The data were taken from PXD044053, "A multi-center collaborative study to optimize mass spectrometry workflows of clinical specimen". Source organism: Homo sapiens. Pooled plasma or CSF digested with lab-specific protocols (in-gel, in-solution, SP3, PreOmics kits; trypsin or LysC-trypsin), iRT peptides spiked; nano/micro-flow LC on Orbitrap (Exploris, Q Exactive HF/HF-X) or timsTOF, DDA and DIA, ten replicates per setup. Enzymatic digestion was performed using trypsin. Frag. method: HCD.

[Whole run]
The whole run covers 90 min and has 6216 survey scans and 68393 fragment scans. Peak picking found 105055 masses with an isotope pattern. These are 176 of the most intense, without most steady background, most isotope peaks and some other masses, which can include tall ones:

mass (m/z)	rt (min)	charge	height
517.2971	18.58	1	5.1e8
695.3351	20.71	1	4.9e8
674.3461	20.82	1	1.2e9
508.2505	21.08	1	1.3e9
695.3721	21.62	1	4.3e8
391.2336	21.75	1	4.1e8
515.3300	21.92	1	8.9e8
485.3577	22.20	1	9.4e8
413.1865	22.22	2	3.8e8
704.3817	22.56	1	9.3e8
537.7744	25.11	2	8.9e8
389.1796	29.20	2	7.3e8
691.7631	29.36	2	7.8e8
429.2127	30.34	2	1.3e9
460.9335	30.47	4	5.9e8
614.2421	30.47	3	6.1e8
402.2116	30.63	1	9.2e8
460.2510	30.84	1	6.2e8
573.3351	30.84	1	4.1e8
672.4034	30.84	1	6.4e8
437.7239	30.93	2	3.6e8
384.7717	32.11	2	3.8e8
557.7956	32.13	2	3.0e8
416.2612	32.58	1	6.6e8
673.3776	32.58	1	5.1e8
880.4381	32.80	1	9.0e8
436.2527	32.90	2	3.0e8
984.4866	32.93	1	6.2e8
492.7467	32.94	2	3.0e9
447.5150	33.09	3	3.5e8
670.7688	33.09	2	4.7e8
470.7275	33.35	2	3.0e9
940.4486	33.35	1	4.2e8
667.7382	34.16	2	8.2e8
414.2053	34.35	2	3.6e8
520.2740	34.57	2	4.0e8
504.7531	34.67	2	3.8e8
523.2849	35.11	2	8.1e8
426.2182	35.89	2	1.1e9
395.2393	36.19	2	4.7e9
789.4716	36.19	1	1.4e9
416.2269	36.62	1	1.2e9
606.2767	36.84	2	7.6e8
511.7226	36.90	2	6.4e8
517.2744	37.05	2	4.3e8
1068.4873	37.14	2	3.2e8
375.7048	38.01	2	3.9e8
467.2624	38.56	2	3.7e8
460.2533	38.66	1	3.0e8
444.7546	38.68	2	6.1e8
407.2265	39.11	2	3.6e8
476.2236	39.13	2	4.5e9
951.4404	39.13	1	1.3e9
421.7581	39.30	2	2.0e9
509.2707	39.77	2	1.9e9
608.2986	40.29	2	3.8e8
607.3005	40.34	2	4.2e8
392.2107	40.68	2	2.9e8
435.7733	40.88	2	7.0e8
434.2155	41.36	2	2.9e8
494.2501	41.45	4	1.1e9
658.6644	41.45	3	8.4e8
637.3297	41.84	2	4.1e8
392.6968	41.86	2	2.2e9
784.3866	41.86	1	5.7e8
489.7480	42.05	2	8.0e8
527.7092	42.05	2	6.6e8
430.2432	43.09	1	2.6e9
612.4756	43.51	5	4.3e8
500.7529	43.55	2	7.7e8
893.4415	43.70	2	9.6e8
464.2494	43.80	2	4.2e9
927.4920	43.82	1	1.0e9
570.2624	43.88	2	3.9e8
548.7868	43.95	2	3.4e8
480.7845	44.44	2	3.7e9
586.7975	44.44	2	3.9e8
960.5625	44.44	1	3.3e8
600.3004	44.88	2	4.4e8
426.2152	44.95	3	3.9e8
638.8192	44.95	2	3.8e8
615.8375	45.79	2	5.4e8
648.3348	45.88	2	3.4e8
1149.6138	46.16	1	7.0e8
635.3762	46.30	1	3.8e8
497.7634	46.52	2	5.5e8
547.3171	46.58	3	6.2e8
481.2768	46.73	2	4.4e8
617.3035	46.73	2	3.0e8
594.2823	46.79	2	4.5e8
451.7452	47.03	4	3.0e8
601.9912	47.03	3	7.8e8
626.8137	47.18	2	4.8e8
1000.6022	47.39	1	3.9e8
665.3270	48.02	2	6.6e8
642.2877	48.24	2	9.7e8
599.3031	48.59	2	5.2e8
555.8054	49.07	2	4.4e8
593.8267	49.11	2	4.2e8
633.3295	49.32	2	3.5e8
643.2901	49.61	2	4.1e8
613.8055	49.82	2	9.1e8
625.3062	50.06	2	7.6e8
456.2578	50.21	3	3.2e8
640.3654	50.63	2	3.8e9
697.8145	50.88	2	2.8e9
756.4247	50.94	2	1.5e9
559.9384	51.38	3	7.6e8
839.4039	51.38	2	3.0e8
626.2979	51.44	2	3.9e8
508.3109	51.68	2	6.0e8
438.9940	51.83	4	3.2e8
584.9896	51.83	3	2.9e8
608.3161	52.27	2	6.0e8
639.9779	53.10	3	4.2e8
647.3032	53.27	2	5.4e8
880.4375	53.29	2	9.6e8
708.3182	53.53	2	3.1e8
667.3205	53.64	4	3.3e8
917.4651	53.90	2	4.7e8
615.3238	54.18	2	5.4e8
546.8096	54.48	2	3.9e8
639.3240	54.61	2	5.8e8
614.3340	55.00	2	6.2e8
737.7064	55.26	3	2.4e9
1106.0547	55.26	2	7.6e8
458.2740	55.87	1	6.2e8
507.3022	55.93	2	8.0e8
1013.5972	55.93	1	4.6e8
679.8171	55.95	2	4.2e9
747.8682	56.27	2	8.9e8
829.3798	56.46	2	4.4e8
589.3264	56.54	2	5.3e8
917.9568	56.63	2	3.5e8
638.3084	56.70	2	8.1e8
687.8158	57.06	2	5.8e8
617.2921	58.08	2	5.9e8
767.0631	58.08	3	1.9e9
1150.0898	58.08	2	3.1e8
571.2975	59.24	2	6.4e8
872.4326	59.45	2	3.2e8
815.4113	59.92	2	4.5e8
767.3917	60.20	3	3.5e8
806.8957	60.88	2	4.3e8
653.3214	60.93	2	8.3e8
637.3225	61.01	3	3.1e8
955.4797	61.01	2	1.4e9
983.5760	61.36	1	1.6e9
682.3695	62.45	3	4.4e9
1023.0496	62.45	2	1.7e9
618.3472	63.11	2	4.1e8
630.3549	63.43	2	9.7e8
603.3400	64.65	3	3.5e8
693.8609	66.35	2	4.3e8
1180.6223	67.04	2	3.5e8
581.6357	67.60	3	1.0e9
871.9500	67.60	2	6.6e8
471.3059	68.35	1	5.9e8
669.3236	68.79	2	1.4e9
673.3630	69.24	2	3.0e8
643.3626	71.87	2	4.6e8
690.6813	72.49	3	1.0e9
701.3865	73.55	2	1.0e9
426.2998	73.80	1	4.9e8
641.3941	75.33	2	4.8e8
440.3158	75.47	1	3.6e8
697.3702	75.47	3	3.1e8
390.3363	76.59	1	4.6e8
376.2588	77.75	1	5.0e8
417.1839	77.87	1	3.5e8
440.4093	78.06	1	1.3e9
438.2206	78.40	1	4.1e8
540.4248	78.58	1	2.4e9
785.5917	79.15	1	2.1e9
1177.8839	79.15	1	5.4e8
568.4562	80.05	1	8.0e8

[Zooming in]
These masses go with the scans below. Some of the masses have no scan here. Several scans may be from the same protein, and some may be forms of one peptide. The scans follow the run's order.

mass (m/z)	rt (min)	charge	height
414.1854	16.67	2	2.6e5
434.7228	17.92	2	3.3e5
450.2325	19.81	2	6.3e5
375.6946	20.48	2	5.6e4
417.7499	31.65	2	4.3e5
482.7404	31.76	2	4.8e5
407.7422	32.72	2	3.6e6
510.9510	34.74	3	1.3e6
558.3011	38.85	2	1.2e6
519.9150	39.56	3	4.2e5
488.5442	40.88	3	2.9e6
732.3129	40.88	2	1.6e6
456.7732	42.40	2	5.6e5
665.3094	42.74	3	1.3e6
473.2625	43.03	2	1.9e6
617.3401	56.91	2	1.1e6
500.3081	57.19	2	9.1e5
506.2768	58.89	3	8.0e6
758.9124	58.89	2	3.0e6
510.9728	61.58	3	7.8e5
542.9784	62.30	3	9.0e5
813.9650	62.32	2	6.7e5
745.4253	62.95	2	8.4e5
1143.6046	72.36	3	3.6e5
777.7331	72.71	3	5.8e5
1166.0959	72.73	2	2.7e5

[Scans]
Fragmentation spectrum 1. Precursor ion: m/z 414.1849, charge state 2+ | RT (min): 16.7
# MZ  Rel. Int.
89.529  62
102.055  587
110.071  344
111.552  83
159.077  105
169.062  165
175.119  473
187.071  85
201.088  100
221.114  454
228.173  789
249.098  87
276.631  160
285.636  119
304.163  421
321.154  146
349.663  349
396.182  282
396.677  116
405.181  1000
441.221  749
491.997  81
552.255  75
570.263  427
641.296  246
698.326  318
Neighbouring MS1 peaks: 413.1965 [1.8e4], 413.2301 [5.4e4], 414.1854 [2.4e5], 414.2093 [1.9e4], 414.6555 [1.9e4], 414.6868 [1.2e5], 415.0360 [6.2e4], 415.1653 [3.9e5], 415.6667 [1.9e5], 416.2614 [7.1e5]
Peptide matches:
- EGAEHER | 0.99
Explained peaks: {"102.055": "a1+", "110.071": "H immonium", "159.077": "a2+", "169.062": "b2-H2O+", "175.119": "y1+", "187.071": "b2+", "201.088": "internal-AE", "276.631": "y4-H2O++", "285.636": "y4++", "304.163": "y2+", "321.154": "y5++", "349.663": "y6++", "405.181": "parent-H2O++", "441.221": "y3+", "552.255": "y4-H2O+", "570.263": "y4+", "641.296": "y5+", "698.326": "y6+"}

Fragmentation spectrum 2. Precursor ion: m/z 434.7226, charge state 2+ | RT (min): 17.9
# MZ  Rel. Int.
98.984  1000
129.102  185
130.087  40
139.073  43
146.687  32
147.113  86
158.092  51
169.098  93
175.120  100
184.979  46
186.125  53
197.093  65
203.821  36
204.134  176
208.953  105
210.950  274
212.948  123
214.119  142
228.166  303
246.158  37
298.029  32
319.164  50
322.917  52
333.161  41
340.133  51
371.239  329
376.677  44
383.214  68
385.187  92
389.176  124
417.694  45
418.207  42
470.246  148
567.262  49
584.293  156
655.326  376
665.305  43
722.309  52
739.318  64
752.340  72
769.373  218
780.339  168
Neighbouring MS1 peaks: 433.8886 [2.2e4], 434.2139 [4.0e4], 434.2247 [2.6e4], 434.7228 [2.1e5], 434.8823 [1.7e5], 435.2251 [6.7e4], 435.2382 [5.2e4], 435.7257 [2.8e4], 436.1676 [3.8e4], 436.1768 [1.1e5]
Peptide matches:
- VNANSHAR | 0.99
Explained peaks: {"158.092": "y1-NH3+", "175.120": "y1+", "186.125": "a2+", "197.093": "b2-NH3+", "214.119": "b2+", "246.158": "y2+", "319.164": "y6-H2O++", "376.677": "y7-NH3++", "383.214": "y3+", "385.187": "y7++", "470.246": "y4+", "567.262": "y5-NH3+", "584.293": "y5+", "655.326": "y6+", "752.340": "y7-NH3+", "769.373": "y7+"}

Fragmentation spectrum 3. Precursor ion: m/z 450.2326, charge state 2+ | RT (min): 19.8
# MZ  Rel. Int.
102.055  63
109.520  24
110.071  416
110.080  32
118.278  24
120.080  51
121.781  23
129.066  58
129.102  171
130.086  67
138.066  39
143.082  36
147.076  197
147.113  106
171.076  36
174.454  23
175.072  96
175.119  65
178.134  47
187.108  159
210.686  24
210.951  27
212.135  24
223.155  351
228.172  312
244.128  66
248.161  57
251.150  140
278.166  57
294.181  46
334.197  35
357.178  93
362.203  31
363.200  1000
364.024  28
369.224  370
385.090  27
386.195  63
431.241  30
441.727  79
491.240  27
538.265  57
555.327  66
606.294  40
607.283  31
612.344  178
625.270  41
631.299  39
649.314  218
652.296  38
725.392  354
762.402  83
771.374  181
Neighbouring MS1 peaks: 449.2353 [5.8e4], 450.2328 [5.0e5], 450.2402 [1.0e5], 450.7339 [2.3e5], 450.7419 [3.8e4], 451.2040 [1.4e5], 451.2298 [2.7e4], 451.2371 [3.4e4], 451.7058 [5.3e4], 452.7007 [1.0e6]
Peptide matches:
- HISAENTK | 0.99
Explained peaks: {"102.055": "E immonium", "110.071": "H immonium", "129.102": "y1-H2O+", "130.086": "y1-NH3+", "147.113": "y1+", "223.155": "a2+", "248.161": "y2+", "251.150": "b2+", "362.203": "y3+", "491.240": "y4+", "538.265": "b5+", "631.299": "y6-H2O+", "649.314": "y6+", "762.402": "y7+"}

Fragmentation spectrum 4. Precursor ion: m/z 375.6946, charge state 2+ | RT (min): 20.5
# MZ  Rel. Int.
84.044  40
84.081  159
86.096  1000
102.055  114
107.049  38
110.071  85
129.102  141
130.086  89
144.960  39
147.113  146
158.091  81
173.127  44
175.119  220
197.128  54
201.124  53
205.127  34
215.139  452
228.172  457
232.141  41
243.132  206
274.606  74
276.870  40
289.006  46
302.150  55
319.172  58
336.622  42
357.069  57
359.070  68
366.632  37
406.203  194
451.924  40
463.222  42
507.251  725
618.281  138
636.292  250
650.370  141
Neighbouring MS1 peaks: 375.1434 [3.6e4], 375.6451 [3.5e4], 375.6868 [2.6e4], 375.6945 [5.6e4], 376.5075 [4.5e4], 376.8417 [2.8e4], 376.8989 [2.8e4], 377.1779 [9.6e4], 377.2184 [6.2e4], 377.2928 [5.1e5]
Peptide matches:
- LETSSGR selected as M+1 | 0.99
Explained peaks: {"84.044": "E-H2O immonium", "86.096": "L/I immonium", "102.055": "E immonium", "158.091": "y1-NH3+", "175.119": "y1+", "215.139": "a2+", "232.141": "y2+", "243.132": "b2+", "302.150": "y3-NH3+", "319.172": "y3+", "406.203": "y4+", "507.251": "y5+", "618.281": "y6-H2O+", "636.292": "y6+"}

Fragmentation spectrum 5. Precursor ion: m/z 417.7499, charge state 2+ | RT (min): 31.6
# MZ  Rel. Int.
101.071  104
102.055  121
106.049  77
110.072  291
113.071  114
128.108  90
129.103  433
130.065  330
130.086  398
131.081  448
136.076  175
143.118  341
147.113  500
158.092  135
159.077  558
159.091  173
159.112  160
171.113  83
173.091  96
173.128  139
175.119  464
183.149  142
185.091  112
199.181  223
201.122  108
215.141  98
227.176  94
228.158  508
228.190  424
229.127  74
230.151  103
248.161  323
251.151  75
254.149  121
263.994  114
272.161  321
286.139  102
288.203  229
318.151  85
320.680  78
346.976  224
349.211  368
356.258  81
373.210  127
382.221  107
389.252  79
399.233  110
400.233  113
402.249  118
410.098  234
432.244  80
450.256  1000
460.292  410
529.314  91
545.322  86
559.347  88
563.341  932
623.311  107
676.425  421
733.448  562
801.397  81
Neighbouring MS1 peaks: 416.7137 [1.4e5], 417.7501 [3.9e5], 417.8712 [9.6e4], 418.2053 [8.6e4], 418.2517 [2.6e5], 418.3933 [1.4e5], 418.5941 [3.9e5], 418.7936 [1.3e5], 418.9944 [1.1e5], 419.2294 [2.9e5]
Peptide matches:
- TGLITTTK | 0.99
Explained peaks: {"129.103": "y1-H2O+", "130.086": "y1-NH3+", "131.081": "a2+", "143.118": "internal-GL-CO", "147.113": "y1+", "159.077": "b2+", "171.113": "internal-GL", "199.181": "internal-LI-CO", "215.141": "internal-IT", "227.176": "internal-LI", "230.151": "y2-H2O+", "248.161": "y2+", "254.149": "b3-H2O+", "272.161": "b3+", "349.211": "y3+", "432.244": "y4-H2O+", "450.256": "y4+", "563.341": "y5+", "676.425": "y6+", "733.448": "y7+"}

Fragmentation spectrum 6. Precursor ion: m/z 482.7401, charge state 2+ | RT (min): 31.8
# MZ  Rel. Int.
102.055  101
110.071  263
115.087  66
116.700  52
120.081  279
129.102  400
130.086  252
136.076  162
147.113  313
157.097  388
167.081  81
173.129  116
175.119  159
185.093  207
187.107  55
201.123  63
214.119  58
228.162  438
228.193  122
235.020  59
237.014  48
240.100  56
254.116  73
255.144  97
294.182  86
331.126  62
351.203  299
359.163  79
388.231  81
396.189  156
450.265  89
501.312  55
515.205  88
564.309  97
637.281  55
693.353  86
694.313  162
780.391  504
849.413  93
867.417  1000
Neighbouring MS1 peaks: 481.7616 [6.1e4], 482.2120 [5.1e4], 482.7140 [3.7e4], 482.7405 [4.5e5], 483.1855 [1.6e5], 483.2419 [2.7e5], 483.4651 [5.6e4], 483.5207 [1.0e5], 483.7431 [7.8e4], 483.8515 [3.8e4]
Peptide matches:
- PSSENVGFK | 0.99
Explained peaks: {"102.055": "E immonium", "120.081": "F immonium", "129.102": "y1-H2O+", "130.086": "y1-NH3+", "147.113": "y1+", "157.097": "a2+", "167.081": "b2-H2O+", "185.093": "b2+", "214.119": "internal-NV", "254.116": "b3-H2O+", "294.182": "y2+", "331.126": "internal-SEN", "351.203": "y3+", "450.265": "y4+", "515.205": "b5+", "564.309": "y5+", "693.353": "y6+", "780.391": "y7+", "849.413": "y8-H2O+", "867.417": "y8+"}

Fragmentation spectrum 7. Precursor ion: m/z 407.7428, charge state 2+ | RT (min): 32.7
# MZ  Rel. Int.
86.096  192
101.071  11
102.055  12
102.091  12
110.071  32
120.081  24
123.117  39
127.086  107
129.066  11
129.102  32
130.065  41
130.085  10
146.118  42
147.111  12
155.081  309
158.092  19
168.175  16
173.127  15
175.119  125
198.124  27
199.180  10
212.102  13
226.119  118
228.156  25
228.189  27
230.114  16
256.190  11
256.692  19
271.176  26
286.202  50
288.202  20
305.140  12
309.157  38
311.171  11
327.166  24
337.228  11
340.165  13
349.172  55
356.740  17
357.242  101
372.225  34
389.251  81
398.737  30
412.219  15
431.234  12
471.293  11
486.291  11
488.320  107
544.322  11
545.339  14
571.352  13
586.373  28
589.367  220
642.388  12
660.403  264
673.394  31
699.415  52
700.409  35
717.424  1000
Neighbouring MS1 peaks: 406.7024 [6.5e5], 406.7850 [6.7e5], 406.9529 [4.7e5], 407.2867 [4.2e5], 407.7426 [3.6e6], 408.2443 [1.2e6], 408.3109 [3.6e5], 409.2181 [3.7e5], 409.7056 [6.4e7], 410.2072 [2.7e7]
Peptide matches:
- PGATVTLR | 0.90
Explained peaks: {"86.096": "L/I immonium", "101.071": "internal-GA-CO", "127.086": "a2+", "129.066": "internal-GA", "155.081": "b2+", "158.092": "y1-NH3+", "175.119": "y1+", "198.124": "a3+", "212.102": "internal-GAT-H2O", "226.119": "b3+", "230.114": "internal-GAT", "271.176": "y2-NH3+", "288.202": "y2+", "309.157": "b4-H2O+", "327.166": "b4+", "372.225": "y3-NH3+", "389.251": "y3+", "398.737": "parent-H2O++", "471.293": "y4-NH3+", "488.320": "y4+", "571.352": "y5-H2O+", "589.367": "y5+", "642.388": "y6-H2O+", "660.403": "y6+", "699.415": "y7-H2O+", "717.424": "y7+"}

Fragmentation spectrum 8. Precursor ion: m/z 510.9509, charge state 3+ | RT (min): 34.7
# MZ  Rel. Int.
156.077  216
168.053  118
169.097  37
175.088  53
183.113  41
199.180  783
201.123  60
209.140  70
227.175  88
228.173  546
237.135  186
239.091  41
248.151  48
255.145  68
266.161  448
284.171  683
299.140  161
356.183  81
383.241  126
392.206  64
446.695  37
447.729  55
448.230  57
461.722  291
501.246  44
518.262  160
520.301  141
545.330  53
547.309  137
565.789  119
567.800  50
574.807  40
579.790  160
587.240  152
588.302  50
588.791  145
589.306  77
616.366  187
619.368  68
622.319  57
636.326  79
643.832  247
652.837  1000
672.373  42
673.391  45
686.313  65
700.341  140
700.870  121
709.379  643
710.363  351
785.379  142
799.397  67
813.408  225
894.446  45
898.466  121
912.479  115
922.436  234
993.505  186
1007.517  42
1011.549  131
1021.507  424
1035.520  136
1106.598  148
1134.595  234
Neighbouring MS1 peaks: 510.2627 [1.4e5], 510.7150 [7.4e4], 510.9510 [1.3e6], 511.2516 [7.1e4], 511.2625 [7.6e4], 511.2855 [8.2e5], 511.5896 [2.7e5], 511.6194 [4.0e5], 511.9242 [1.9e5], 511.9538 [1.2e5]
Peptide matches:
- LLGEREDVVHVHK | 0.99
Explained peaks: {"199.180": "a2+", "209.140": "internal-VH-CO", "227.175": "b2+", "237.135": "internal-VH", "266.161": "y2-H2O+", "284.171": "y2+", "383.241": "y3+", "448.230": "b8-NH3++", "520.301": "y4+", "574.807": "b10++", "619.368": "y5+", "643.832": "y11-H2O++", "652.837": "y11++", "700.870": "y12-NH3++", "709.379": "y12++", "813.408": "b7+", "912.479": "b8+", "1011.549": "b9+"}

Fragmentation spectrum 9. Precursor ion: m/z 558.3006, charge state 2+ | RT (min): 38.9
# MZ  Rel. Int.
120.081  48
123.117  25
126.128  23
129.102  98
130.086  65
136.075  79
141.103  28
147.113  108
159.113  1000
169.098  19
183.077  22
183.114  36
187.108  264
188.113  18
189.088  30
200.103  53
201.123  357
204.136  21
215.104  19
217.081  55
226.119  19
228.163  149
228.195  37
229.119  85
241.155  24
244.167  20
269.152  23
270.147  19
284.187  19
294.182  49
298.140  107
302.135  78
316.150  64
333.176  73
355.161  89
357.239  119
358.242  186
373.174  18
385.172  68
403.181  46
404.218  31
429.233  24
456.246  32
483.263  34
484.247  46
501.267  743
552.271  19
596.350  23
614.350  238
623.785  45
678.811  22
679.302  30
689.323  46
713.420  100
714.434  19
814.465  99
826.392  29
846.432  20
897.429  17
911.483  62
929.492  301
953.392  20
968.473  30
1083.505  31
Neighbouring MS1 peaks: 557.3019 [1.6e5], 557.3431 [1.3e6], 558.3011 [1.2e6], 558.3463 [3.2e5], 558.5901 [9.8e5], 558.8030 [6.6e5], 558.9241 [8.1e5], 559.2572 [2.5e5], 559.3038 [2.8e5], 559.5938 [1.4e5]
Peptide matches:
- SVDTVIPAGEK | 0.99
Explained peaks: {"129.102": "y1-H2O+", "130.086": "y1-NH3+", "147.113": "y1+", "159.113": "a2+", "169.098": "b2-H2O+", "183.114": "internal-TV-H2O", "187.108": "b2+", "188.113": "b2+ M+1", "189.088": "internal-DT-CO", "201.123": "internal-TV", "215.104": "internal-VD", "217.081": "internal-DT", "226.119": "internal-PAG", "302.135": "b3+", "316.150": "y3-NH3+", "333.176": "y3+", "355.161": "internal-PAGE", "385.172": "b4-H2O+", "403.181": "b4+", "429.233": "internal-DTVI", "456.246": "y9-H2O++", "501.267": "y5+", "614.350": "y6+", "713.420": "y7+", "814.465": "y8+", "911.483": "y9-H2O+", "929.492": "y9+"}

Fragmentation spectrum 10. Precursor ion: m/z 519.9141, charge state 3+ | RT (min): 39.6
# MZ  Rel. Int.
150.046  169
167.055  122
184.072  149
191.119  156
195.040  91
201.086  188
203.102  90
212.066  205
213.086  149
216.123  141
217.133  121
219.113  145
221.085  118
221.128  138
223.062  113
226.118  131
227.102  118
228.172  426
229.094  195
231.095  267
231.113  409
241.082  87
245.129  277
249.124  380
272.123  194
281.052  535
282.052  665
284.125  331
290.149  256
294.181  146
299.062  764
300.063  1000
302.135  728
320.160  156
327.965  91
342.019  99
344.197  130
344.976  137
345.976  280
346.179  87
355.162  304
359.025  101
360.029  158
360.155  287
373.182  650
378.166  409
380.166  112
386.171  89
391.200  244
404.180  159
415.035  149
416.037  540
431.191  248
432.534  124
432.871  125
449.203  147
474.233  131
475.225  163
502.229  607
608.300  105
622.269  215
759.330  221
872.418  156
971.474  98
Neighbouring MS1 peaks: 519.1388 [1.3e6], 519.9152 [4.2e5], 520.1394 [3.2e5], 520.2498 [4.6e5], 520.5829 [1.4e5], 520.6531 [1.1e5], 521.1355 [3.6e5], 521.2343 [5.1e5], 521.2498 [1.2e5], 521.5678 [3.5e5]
Peptide matches:
- NNNPFVIHASDSDK | 0.90
Explained peaks: {"212.066": "b2-NH3+", "229.094": "b2+", "380.166": "y7++", "608.300": "y11++", "622.269": "y6+", "759.330": "y7+", "872.418": "y8+", "971.474": "y9+"}

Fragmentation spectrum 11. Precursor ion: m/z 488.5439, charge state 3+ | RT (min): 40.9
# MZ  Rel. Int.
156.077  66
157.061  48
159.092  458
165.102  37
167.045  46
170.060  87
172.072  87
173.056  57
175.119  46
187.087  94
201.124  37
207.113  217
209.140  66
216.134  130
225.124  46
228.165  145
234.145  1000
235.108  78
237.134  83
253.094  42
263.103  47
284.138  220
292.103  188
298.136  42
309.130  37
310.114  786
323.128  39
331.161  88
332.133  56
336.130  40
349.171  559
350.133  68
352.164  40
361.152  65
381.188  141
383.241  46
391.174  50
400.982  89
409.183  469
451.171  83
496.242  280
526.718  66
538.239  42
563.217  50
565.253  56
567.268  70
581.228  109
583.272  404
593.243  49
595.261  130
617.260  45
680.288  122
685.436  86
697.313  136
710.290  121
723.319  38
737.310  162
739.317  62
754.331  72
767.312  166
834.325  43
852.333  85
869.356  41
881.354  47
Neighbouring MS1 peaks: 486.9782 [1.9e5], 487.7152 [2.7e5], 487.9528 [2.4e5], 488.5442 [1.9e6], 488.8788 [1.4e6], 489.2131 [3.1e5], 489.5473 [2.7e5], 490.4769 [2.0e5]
Peptide matches:
- GDHVWDGNSFDSK | 0.99
Explained peaks: {"159.092": "W immonium", "172.072": "internal-GN", "173.056": "b2+", "207.113": "internal-SF-CO", "209.140": "internal-HV-CO", "216.134": "y2-H2O+", "234.145": "y2+", "235.108": "internal-SF", "237.134": "internal-HV", "253.094": "internal-DH", "263.103": "internal-FD", "292.103": "b3-H2O+", "298.136": "b5++", "310.114": "b3+", "331.161": "y3-H2O+", "349.171": "y3+", "350.133": "internal-SFD", "352.164": "internal-DHV", "381.188": "a4+", "391.174": "b4-H2O+", "409.183": "b4+", "496.242": "y4+", "538.239": "internal-DHVW", "567.268": "a5+", "583.272": "y5+", "595.261": "b5+", "680.288": "y6-NH3+", "697.313": "y6+", "710.290": "b6+", "737.310": "y7-NH3+", "739.317": "a7+", "754.331": "y7+", "767.312": "b7+", "852.333": "y8-NH3+", "869.356": "y8+", "881.354": "b8+"}

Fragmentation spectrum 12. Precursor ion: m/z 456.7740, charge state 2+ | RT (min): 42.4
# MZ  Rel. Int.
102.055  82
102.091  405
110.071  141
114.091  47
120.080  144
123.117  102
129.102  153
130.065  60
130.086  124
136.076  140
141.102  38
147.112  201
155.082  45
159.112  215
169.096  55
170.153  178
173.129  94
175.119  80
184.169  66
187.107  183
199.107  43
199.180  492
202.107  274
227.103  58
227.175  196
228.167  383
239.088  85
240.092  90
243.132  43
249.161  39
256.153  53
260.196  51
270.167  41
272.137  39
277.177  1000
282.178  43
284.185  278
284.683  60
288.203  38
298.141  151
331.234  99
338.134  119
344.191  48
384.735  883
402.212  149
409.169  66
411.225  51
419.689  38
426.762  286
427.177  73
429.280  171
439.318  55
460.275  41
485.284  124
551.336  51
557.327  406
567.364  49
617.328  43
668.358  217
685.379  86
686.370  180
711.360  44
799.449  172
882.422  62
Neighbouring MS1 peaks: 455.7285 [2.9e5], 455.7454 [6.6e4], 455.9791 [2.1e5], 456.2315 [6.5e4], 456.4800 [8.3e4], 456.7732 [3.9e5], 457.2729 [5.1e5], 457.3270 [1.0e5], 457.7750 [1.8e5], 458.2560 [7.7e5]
Peptide matches:
- ILEPEALK | 0.99
Explained peaks: {"102.055": "E immonium", "129.102": "y1-H2O+", "130.086": "y1-NH3+", "147.112": "y1+", "199.180": "a2+", "227.175": "b2+", "260.196": "y2+", "298.141": "internal-PEA", "331.234": "y3+", "411.225": "internal-PEAL", "460.275": "y4+", "557.327": "y5+", "668.358": "y6-H2O+", "686.370": "y6+", "799.449": "y7+"}

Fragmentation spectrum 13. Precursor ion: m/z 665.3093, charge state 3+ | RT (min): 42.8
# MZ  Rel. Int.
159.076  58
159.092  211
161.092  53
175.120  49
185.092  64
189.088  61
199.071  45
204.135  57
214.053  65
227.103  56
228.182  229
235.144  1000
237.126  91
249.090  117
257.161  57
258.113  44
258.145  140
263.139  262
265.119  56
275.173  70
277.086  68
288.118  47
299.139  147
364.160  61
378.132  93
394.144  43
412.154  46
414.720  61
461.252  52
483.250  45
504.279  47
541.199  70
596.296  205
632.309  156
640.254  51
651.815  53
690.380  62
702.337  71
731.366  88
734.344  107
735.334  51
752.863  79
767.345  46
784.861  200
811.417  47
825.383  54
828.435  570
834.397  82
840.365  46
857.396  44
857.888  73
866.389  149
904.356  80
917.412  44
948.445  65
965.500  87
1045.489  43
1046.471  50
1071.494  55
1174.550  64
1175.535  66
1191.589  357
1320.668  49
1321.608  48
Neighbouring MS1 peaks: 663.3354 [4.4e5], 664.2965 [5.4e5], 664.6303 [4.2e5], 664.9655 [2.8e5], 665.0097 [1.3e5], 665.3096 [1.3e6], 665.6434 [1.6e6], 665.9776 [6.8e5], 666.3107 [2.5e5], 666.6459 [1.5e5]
Peptide matches:
- VYYTM(ox)EPEHPVGNWQK | 0.99
Explained peaks: {"159.092": "W immonium", "227.103": "internal-EP", "235.144": "a2+", "249.090": "internal-TM(ox)", "257.161": "y2-H2O+", "258.145": "y2-NH3+", "263.139": "b2+", "265.119": "internal-YT", "275.173": "y2+", "277.086": "internal-M(ox)E", "364.160": "internal-PEH", "378.132": "internal-TM(ox)E", "394.144": "internal-YTM(ox)-H2O", "412.154": "internal-YTM(ox)", "414.720": "y7++", "461.252": "y3+", "483.250": "y8++", "541.199": "internal-YTM(ox)E", "596.296": "y10++", "632.309": "y5+", "651.815": "y11-H2O++", "702.337": "y12-CH4SO++", "734.344": "y12++", "752.863": "y13-CH4SO++", "767.345": "b13++", "784.861": "y13++", "811.417": "y7-NH3+", "828.435": "y7+", "834.397": "y14-CH4SO++", "857.396": "y14-H2O++", "857.888": "y14-NH3++", "866.389": "y14++", "965.500": "y8+", "1174.550": "y10-NH3+", "1191.589": "y10+"}

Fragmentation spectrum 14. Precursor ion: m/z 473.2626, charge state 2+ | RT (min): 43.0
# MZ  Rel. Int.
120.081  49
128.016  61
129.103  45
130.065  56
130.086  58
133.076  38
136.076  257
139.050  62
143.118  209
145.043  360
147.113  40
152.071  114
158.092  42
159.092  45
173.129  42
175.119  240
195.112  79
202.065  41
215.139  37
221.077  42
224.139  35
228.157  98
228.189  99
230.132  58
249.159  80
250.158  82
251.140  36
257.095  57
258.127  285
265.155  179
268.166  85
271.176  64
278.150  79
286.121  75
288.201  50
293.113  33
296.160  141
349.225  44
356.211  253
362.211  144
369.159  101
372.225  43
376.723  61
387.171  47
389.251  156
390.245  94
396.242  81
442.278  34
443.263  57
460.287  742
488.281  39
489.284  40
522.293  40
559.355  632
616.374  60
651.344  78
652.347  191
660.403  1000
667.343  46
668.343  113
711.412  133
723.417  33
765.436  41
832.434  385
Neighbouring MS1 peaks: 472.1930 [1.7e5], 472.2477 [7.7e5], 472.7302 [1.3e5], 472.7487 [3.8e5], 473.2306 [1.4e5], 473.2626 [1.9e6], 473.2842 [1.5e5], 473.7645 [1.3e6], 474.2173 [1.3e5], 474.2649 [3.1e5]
Peptide matches:
- MPGTVATLR | 0.99
Explained peaks: {"158.092": "y1-NH3+", "175.119": "y1+", "215.139": "internal-TL", "258.127": "a3+", "271.176": "y2-NH3+", "286.121": "b3+", "288.201": "y2+", "369.159": "b4-H2O+", "372.225": "y3-NH3+", "387.171": "b4+", "389.251": "y3+", "442.278": "y4-H2O+", "443.263": "y4-NH3+", "460.287": "y4+", "559.355": "y5+", "660.403": "y6+"}

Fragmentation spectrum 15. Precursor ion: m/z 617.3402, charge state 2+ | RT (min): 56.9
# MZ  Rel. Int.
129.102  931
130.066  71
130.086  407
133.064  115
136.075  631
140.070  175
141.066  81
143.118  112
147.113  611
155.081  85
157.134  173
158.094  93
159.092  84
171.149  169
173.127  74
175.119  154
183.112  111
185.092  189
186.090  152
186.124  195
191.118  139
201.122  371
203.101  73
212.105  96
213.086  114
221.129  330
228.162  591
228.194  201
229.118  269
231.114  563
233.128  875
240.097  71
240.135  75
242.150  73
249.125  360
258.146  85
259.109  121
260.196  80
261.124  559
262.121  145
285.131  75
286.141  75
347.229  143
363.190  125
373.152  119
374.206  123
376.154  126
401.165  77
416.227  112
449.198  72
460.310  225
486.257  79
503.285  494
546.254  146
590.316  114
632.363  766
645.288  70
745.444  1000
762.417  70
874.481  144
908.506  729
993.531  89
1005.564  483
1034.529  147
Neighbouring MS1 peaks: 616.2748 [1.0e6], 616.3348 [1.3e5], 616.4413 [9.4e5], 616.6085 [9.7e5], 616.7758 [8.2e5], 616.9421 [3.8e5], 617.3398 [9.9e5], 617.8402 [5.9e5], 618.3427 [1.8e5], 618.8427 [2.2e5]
Peptide matches:
- IDPYLGDISLK | 0.99
Explained peaks: {"129.102": "y1-H2O+", "130.086": "y1-NH3+", "136.075": "Y immonium", "147.113": "y1+", "185.092": "internal-DP-CO", "201.122": "a2+", "213.086": "internal-DP", "229.118": "b2+", "233.128": "internal-PY-CO", "260.196": "y2+", "261.124": "internal-PY", "286.141": "internal-LGD", "347.229": "y3+", "374.206": "internal-PYL", "460.310": "y4+", "503.285": "y9++", "546.254": "internal-PYLGD", "632.363": "y6+", "745.444": "y7+", "908.506": "y8+", "1005.564": "y9+"}

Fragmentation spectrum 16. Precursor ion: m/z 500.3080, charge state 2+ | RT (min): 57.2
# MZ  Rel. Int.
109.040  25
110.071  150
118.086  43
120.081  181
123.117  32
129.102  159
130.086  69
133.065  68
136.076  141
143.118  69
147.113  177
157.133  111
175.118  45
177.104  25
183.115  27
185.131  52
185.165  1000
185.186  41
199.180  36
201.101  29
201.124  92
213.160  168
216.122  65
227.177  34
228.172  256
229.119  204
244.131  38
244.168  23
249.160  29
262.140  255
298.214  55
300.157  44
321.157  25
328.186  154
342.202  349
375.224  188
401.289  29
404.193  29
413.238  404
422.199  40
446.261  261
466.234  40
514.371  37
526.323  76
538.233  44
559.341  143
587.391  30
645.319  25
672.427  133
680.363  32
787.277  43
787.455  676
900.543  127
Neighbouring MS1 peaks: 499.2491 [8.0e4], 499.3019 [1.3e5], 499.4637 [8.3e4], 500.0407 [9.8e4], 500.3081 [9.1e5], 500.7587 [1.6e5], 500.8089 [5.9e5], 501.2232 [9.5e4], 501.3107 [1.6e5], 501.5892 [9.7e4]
Peptide matches:
- VIDLLAIDK | 0.99
Explained peaks: {"129.102": "y1-H2O+", "130.086": "y1-NH3+", "147.113": "y1+", "185.165": "a2+", "199.180": "internal-LL-CO", "201.124": "internal-ID-CO", "213.160": "b2+", "227.177": "internal-LL", "229.119": "internal-ID", "244.131": "y2-H2O+", "262.140": "y2+", "298.214": "internal-LLA", "300.157": "internal-AID", "328.186": "b3+", "342.202": "internal-IDL", "375.224": "y3+", "413.238": "internal-DLLA", "446.261": "y4+", "559.341": "y5+", "672.427": "y6+", "787.455": "y7+", "900.543": "y8+"}

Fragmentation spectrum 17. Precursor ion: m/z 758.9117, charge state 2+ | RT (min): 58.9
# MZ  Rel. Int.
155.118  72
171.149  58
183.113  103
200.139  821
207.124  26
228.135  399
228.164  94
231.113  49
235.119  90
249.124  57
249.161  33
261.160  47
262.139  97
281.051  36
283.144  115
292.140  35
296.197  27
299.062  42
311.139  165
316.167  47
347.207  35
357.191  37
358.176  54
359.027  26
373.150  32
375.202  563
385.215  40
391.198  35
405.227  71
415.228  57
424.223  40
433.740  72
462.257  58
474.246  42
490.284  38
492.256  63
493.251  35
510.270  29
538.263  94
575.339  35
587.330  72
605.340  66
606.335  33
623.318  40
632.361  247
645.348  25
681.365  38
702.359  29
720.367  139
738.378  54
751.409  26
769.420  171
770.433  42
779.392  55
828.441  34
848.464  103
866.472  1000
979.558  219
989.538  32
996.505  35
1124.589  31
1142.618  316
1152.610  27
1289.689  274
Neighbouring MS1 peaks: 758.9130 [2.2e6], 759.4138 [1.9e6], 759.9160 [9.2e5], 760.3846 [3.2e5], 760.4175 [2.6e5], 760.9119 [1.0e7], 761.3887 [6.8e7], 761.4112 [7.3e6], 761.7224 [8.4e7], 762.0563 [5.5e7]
Peptide matches:
- NLFYLPHGLSIDK | 0.99
Explained peaks: {"200.139": "a2+", "207.124": "internal-PH-CO", "228.135": "b2+", "235.119": "internal-PH", "261.160": "internal-LF", "262.139": "y2+", "283.144": "internal-FY-CO", "292.140": "internal-PHG", "311.139": "internal-FY", "347.207": "a3+", "357.191": "b3-H2O+", "358.176": "b3-NH3+", "375.202": "b3+", "385.215": "y7++", "405.227": "internal-LPHG", "424.223": "internal-LFY", "433.740": "y8++", "462.257": "y4+", "490.284": "y9++", "492.256": "internal-PHGLS", "510.270": "a4+", "538.263": "b4+", "575.339": "y5+", "605.340": "internal-PHGLSI", "632.361": "y6+", "645.348": "y11++", "751.409": "y7-H2O+", "769.420": "y7+", "848.464": "y8-H2O+", "866.472": "y8+", "979.558": "y9+", "1124.589": "b10-H2O+", "1289.689": "y11+"}

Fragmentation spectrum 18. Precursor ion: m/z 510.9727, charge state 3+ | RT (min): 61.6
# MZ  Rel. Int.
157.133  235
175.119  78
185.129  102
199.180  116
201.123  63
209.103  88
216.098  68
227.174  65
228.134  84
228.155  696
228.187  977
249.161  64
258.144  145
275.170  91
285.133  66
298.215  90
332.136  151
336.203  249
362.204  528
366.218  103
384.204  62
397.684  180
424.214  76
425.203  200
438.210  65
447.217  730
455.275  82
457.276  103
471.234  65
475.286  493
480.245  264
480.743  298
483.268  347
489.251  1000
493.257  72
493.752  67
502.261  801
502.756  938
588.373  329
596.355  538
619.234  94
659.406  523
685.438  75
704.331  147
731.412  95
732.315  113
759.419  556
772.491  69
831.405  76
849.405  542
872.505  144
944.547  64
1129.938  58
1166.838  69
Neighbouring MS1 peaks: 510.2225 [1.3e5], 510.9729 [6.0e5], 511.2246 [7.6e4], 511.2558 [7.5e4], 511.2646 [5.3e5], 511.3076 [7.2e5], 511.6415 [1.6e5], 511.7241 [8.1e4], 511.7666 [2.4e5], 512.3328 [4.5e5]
Peptide matches:
- VVHFIYIAILSQK | 0.99
Explained peaks: {"258.144": "y2-NH3+", "275.170": "y2+", "298.215": "internal-IAI", "336.203": "b3+", "362.204": "y3+", "384.204": "internal-VHF", "455.275": "a4+", "457.276": "y4-H2O+", "475.286": "y4+", "483.268": "b4+", "588.373": "y5+", "596.355": "b5+", "659.406": "y6+", "759.419": "b6+", "772.491": "y7+", "872.505": "b7+"}

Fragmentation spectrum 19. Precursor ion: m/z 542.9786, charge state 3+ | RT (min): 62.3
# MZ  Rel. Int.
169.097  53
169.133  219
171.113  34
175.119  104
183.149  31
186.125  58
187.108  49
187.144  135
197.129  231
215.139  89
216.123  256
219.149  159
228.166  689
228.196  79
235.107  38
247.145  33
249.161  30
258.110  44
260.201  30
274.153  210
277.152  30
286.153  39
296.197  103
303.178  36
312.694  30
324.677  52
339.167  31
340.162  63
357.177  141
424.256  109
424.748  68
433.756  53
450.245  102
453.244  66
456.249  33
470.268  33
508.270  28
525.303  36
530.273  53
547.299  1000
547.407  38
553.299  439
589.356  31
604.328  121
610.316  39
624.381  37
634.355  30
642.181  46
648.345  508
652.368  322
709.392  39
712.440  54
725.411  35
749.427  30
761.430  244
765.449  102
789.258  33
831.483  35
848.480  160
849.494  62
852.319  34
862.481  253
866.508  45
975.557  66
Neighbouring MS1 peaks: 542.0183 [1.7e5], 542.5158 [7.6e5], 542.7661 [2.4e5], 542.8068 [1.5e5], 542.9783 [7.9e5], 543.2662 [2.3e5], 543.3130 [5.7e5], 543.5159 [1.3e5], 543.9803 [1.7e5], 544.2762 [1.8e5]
Peptide matches:
- PVVQEVLTITPFQR | 0.99
Explained peaks: {"169.133": "a2+", "175.119": "y1+", "187.144": "internal-LT-CO", "197.129": "b2+", "215.139": "internal-LT", "258.110": "internal-QE", "274.153": "y4++", "286.153": "y2-NH3+", "296.197": "b3+", "303.178": "y2+", "324.677": "y5++", "339.167": "internal-VQE-H2O", "357.177": "internal-VQE", "424.256": "b4+", "450.245": "y3+", "456.249": "internal-VVQE", "525.303": "a5+", "530.273": "y4-NH3+", "547.299": "y4+", "553.299": "b5+", "634.355": "b6-H2O+", "648.345": "y5+", "652.368": "b6+", "761.430": "y6+", "765.449": "b7+", "862.481": "y7+", "975.557": "y8+"}

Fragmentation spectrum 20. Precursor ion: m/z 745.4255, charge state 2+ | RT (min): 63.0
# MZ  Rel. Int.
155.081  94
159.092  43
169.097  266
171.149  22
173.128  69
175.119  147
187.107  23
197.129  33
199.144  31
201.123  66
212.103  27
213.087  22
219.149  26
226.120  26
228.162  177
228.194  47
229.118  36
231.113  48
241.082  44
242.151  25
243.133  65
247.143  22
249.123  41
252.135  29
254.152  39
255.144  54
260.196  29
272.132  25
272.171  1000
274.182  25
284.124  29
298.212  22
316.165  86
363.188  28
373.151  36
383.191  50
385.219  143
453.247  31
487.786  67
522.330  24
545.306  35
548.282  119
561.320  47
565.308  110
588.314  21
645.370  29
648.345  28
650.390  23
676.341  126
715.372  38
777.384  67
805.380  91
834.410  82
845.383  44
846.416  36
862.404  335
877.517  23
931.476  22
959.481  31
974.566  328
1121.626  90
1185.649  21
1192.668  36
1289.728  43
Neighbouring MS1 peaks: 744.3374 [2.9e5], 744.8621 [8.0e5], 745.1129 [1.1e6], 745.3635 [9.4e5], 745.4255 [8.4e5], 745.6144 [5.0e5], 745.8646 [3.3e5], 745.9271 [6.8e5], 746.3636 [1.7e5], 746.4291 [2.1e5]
Peptide matches:
- VTPAFPNLQYVLK | 0.99
Explained peaks: {"173.128": "a2+", "201.123": "b2+", "260.196": "y2+", "487.786": "y8++", "522.330": "y4+", "561.320": "y9++", "645.370": "y11++", "650.390": "y5+", "877.517": "y7+", "974.566": "y8+", "1121.626": "y9+", "1192.668": "y10+", "1289.728": "y11+"}

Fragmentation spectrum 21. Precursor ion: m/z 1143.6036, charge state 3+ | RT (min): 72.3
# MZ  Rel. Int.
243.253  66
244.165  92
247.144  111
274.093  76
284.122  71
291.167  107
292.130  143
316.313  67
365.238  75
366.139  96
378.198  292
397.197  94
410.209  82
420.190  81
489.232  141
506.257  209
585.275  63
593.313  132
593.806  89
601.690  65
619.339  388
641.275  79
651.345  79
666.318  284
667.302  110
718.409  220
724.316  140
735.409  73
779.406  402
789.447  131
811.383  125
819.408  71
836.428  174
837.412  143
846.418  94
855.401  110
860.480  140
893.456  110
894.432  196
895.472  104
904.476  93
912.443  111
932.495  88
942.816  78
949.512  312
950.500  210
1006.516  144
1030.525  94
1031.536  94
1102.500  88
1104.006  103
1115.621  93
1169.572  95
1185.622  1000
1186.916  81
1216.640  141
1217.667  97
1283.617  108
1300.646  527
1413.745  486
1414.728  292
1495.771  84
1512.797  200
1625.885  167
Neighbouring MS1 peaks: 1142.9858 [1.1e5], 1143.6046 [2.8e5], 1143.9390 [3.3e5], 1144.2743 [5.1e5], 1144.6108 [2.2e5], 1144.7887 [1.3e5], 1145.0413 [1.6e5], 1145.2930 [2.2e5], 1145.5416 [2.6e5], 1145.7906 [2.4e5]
Peptide matches:
- FVYQQIGLGPIEEDTILVIDPNNAAVLQSSGK | 0.99
Explained peaks: {"247.144": "b2+", "291.167": "y3+", "292.130": "internal-YQ", "378.198": "y4+", "410.209": "b3+", "420.190": "internal-YQQ", "489.232": "y5-NH3+", "506.257": "y5+", "593.313": "y12++", "619.339": "y6+", "666.318": "b5+", "718.409": "y7+", "779.406": "b6+", "789.447": "y8+", "819.408": "b7-NH3+", "836.428": "b7+", "860.480": "y9+", "932.495": "b8-NH3+", "949.512": "b8+", "1185.622": "y12+", "1283.617": "y13-NH3+", "1300.646": "y13+", "1413.745": "y14+", "1495.771": "y15-NH3+", "1512.797": "y15+", "1625.885": "y16+"}

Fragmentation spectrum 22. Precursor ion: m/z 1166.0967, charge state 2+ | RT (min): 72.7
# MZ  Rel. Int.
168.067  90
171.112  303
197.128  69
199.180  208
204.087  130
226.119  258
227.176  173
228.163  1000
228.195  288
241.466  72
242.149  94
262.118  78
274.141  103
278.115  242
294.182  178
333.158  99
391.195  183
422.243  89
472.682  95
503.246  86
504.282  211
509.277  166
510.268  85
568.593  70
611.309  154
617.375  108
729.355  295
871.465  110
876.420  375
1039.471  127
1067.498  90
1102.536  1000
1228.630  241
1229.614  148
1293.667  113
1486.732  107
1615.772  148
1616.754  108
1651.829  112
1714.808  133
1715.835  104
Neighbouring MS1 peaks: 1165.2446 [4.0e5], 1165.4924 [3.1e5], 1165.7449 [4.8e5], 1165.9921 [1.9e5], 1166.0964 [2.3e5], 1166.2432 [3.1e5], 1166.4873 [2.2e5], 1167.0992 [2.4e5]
Peptide matches:
- LIYNIVEEEPLM(ox)LFTTDFK | 0.99
Explained peaks: {"199.180": "a2+", "227.176": "b2+", "294.182": "y2+", "391.195": "y3-H2O+", "504.282": "b4+", "510.268": "y4+", "611.309": "y5+", "617.375": "b5+", "871.465": "y7+", "1228.630": "y10+", "1486.732": "y12+", "1615.772": "y13+", "1714.808": "y14+"}

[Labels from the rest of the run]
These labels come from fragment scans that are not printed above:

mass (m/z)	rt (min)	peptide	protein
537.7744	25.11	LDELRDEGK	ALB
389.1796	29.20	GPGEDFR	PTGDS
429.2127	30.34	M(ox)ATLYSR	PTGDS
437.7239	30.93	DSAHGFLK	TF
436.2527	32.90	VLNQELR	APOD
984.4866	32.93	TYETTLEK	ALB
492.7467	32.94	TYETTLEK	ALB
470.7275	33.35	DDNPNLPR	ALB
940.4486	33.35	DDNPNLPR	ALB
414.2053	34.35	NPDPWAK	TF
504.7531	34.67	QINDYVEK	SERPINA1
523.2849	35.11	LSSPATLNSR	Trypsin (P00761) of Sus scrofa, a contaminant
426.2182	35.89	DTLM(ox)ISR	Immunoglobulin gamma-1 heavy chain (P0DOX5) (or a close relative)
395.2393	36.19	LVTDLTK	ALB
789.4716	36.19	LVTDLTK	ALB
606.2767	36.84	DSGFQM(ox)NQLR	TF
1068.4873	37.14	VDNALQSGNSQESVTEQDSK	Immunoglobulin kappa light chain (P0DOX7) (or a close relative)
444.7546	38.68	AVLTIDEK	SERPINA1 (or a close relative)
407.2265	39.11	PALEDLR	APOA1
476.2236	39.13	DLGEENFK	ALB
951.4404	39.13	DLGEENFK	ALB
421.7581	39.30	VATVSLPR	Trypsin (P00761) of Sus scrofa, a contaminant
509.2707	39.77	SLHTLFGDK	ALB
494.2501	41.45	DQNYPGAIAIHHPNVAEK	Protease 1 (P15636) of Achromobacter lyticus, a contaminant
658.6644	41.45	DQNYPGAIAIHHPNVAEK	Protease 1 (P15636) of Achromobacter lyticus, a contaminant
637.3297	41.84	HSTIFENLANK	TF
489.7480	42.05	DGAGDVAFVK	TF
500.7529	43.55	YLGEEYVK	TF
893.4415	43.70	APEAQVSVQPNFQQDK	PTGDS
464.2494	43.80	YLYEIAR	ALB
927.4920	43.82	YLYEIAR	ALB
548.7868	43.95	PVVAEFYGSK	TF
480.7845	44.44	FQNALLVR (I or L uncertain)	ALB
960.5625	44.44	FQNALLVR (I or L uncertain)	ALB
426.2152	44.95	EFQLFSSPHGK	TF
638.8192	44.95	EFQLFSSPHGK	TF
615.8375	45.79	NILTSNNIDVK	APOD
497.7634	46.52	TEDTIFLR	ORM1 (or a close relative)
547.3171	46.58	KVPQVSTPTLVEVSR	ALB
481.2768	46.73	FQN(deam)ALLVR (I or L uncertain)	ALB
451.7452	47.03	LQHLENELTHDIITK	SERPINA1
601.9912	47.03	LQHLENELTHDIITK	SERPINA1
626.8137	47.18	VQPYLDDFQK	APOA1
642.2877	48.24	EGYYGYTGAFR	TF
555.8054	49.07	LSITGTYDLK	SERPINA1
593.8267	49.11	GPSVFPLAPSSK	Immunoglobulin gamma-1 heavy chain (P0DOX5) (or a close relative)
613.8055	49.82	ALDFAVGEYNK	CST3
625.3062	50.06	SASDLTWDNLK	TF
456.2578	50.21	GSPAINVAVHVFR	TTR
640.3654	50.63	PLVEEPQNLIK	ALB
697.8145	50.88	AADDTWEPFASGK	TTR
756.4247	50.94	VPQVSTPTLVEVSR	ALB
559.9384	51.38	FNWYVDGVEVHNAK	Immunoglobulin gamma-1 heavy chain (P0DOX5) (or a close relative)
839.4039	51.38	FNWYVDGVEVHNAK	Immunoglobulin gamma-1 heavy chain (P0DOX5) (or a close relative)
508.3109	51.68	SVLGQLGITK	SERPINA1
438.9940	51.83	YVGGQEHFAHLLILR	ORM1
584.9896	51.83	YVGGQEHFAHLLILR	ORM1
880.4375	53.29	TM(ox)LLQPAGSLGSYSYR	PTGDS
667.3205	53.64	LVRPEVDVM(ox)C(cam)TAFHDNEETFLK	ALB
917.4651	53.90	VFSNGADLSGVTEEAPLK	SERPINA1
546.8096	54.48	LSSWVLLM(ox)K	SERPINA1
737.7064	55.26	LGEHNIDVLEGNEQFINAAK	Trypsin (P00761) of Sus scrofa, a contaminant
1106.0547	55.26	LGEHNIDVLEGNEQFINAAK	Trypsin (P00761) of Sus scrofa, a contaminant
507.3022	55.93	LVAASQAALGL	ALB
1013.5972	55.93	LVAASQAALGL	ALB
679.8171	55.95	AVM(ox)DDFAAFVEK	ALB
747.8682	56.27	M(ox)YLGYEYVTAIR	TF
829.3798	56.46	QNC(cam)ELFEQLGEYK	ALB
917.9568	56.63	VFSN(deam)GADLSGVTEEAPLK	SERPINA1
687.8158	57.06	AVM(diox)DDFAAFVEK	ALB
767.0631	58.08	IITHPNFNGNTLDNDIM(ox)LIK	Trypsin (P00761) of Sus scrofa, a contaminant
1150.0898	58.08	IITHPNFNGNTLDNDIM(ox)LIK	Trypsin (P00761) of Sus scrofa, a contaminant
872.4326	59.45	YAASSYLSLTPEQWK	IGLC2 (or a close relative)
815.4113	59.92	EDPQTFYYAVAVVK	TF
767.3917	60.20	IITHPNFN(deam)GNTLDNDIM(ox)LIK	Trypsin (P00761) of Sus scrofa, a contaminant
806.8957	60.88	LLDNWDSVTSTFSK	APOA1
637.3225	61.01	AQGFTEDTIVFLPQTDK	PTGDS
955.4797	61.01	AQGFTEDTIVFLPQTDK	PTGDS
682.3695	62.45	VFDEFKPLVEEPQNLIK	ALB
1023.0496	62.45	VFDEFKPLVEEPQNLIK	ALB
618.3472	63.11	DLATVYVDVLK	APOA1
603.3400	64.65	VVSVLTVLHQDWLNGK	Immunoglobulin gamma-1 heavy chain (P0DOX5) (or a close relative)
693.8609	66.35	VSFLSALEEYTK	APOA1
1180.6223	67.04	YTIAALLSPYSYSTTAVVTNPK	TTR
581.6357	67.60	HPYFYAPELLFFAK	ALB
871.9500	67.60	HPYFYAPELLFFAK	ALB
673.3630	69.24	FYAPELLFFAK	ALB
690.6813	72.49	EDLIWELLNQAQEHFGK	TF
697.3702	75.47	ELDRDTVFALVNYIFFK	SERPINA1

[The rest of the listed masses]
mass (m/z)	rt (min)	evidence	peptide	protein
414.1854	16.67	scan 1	EGAEHER	PAM
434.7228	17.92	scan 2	VNANSHAR	VSTM2A
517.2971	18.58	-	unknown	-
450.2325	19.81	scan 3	HISAENTK	PROCR
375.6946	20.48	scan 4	LETSSGR selected as M+1	PAM
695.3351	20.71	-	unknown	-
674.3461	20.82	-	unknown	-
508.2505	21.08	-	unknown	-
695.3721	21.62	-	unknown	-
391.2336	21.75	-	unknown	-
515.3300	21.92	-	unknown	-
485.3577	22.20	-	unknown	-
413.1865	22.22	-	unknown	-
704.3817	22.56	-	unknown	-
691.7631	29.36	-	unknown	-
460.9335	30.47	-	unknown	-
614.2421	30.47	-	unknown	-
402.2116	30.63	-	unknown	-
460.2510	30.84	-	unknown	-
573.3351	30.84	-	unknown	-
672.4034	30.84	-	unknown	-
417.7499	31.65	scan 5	TGLITTTK	FAT2
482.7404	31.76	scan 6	PSSENVGFK	FAT2
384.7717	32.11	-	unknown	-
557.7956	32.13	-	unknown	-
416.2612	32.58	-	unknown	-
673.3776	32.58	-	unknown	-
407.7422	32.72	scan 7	PGATVTLR	-
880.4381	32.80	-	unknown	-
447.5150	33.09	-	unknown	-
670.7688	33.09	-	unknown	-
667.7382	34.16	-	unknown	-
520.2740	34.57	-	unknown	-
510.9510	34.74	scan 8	LLGEREDVVHVHK	PAM
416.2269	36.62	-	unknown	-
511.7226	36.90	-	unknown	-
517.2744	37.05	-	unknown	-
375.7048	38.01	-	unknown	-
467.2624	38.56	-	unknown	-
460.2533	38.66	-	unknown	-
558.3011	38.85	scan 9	SVDTVIPAGEK	PAM
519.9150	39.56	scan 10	NNNPFVIHASDSDK	FAT2
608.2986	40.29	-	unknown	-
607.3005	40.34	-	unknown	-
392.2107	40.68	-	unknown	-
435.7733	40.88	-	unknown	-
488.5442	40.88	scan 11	GDHVWDGNSFDSK	PAM
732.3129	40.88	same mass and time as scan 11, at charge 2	GDHVWDGNSFDSK	PAM
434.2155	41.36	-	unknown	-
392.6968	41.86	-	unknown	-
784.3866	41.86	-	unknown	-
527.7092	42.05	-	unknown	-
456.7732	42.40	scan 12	ILEPEALK	FAT2
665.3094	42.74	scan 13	VYYTM(ox)EPEHPVGNWQK	PTPRS
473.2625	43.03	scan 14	MPGTVATLR	TMEM198
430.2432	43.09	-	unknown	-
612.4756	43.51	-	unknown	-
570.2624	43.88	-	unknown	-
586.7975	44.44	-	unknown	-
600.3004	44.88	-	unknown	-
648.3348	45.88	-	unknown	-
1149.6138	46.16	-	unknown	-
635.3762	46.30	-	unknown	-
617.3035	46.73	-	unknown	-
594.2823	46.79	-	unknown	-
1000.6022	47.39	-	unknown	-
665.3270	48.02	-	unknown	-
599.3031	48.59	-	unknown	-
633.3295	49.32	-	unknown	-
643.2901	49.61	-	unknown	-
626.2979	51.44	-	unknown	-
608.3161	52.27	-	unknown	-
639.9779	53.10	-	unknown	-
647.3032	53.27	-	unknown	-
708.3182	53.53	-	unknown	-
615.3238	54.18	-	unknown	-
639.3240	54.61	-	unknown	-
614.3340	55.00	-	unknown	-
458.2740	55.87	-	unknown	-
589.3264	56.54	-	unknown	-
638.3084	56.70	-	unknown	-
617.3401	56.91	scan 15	IDPYLGDISLK	FAT2
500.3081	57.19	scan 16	VIDLLAIDK	FAT2
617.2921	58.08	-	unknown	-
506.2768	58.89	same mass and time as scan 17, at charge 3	NLFYLPHGLSIDK	PAM
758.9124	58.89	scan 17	NLFYLPHGLSIDK	PAM
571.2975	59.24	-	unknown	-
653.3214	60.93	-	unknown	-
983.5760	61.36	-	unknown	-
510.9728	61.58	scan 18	VVHFIYIAILSQK	AFM
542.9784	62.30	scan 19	PVVQEVLTITPFQR	C6
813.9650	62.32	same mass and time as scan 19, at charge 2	PVVQEVLTITPFQR	C6
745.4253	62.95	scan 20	VTPAFPNLQYVLK	FAT2
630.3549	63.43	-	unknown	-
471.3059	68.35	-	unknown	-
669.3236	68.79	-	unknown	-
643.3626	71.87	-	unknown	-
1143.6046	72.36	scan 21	FVYQQIGLGPIEEDTILVIDPNNAAVLQSSGK	PAM
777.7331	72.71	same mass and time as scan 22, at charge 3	LIYNIVEEEPLM(ox)LFTTDFK	FAT2
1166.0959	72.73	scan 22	LIYNIVEEEPLM(ox)LFTTDFK	FAT2
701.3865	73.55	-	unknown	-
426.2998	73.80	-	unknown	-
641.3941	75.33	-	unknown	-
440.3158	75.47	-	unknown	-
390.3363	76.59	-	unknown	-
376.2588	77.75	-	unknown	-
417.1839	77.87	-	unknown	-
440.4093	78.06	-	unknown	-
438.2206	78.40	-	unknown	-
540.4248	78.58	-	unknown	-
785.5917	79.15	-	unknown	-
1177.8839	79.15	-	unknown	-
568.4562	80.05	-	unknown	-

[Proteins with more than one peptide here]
- Scans 1, 4, 8, 9, 11, 17 and 21: 7 peptides of Peptidyl-glycine alpha-amidating monooxygenase (PAM, P19021). These scans cover residues 204-214, 397-409, 442-448, 531-588 and 902-908 of its 973 residues.
- Scans 5, 6, 10, 12, 15, 16, 20 and 22: 8 peptides of Protocadherin Fat 2 (FAT2, Q9NYQ8). These scans cover residues 386-407, 412-419, 1781-1794, 1804-1811, 2118-2128, 2203-2221 and 2500-2508 of its 4349 residues.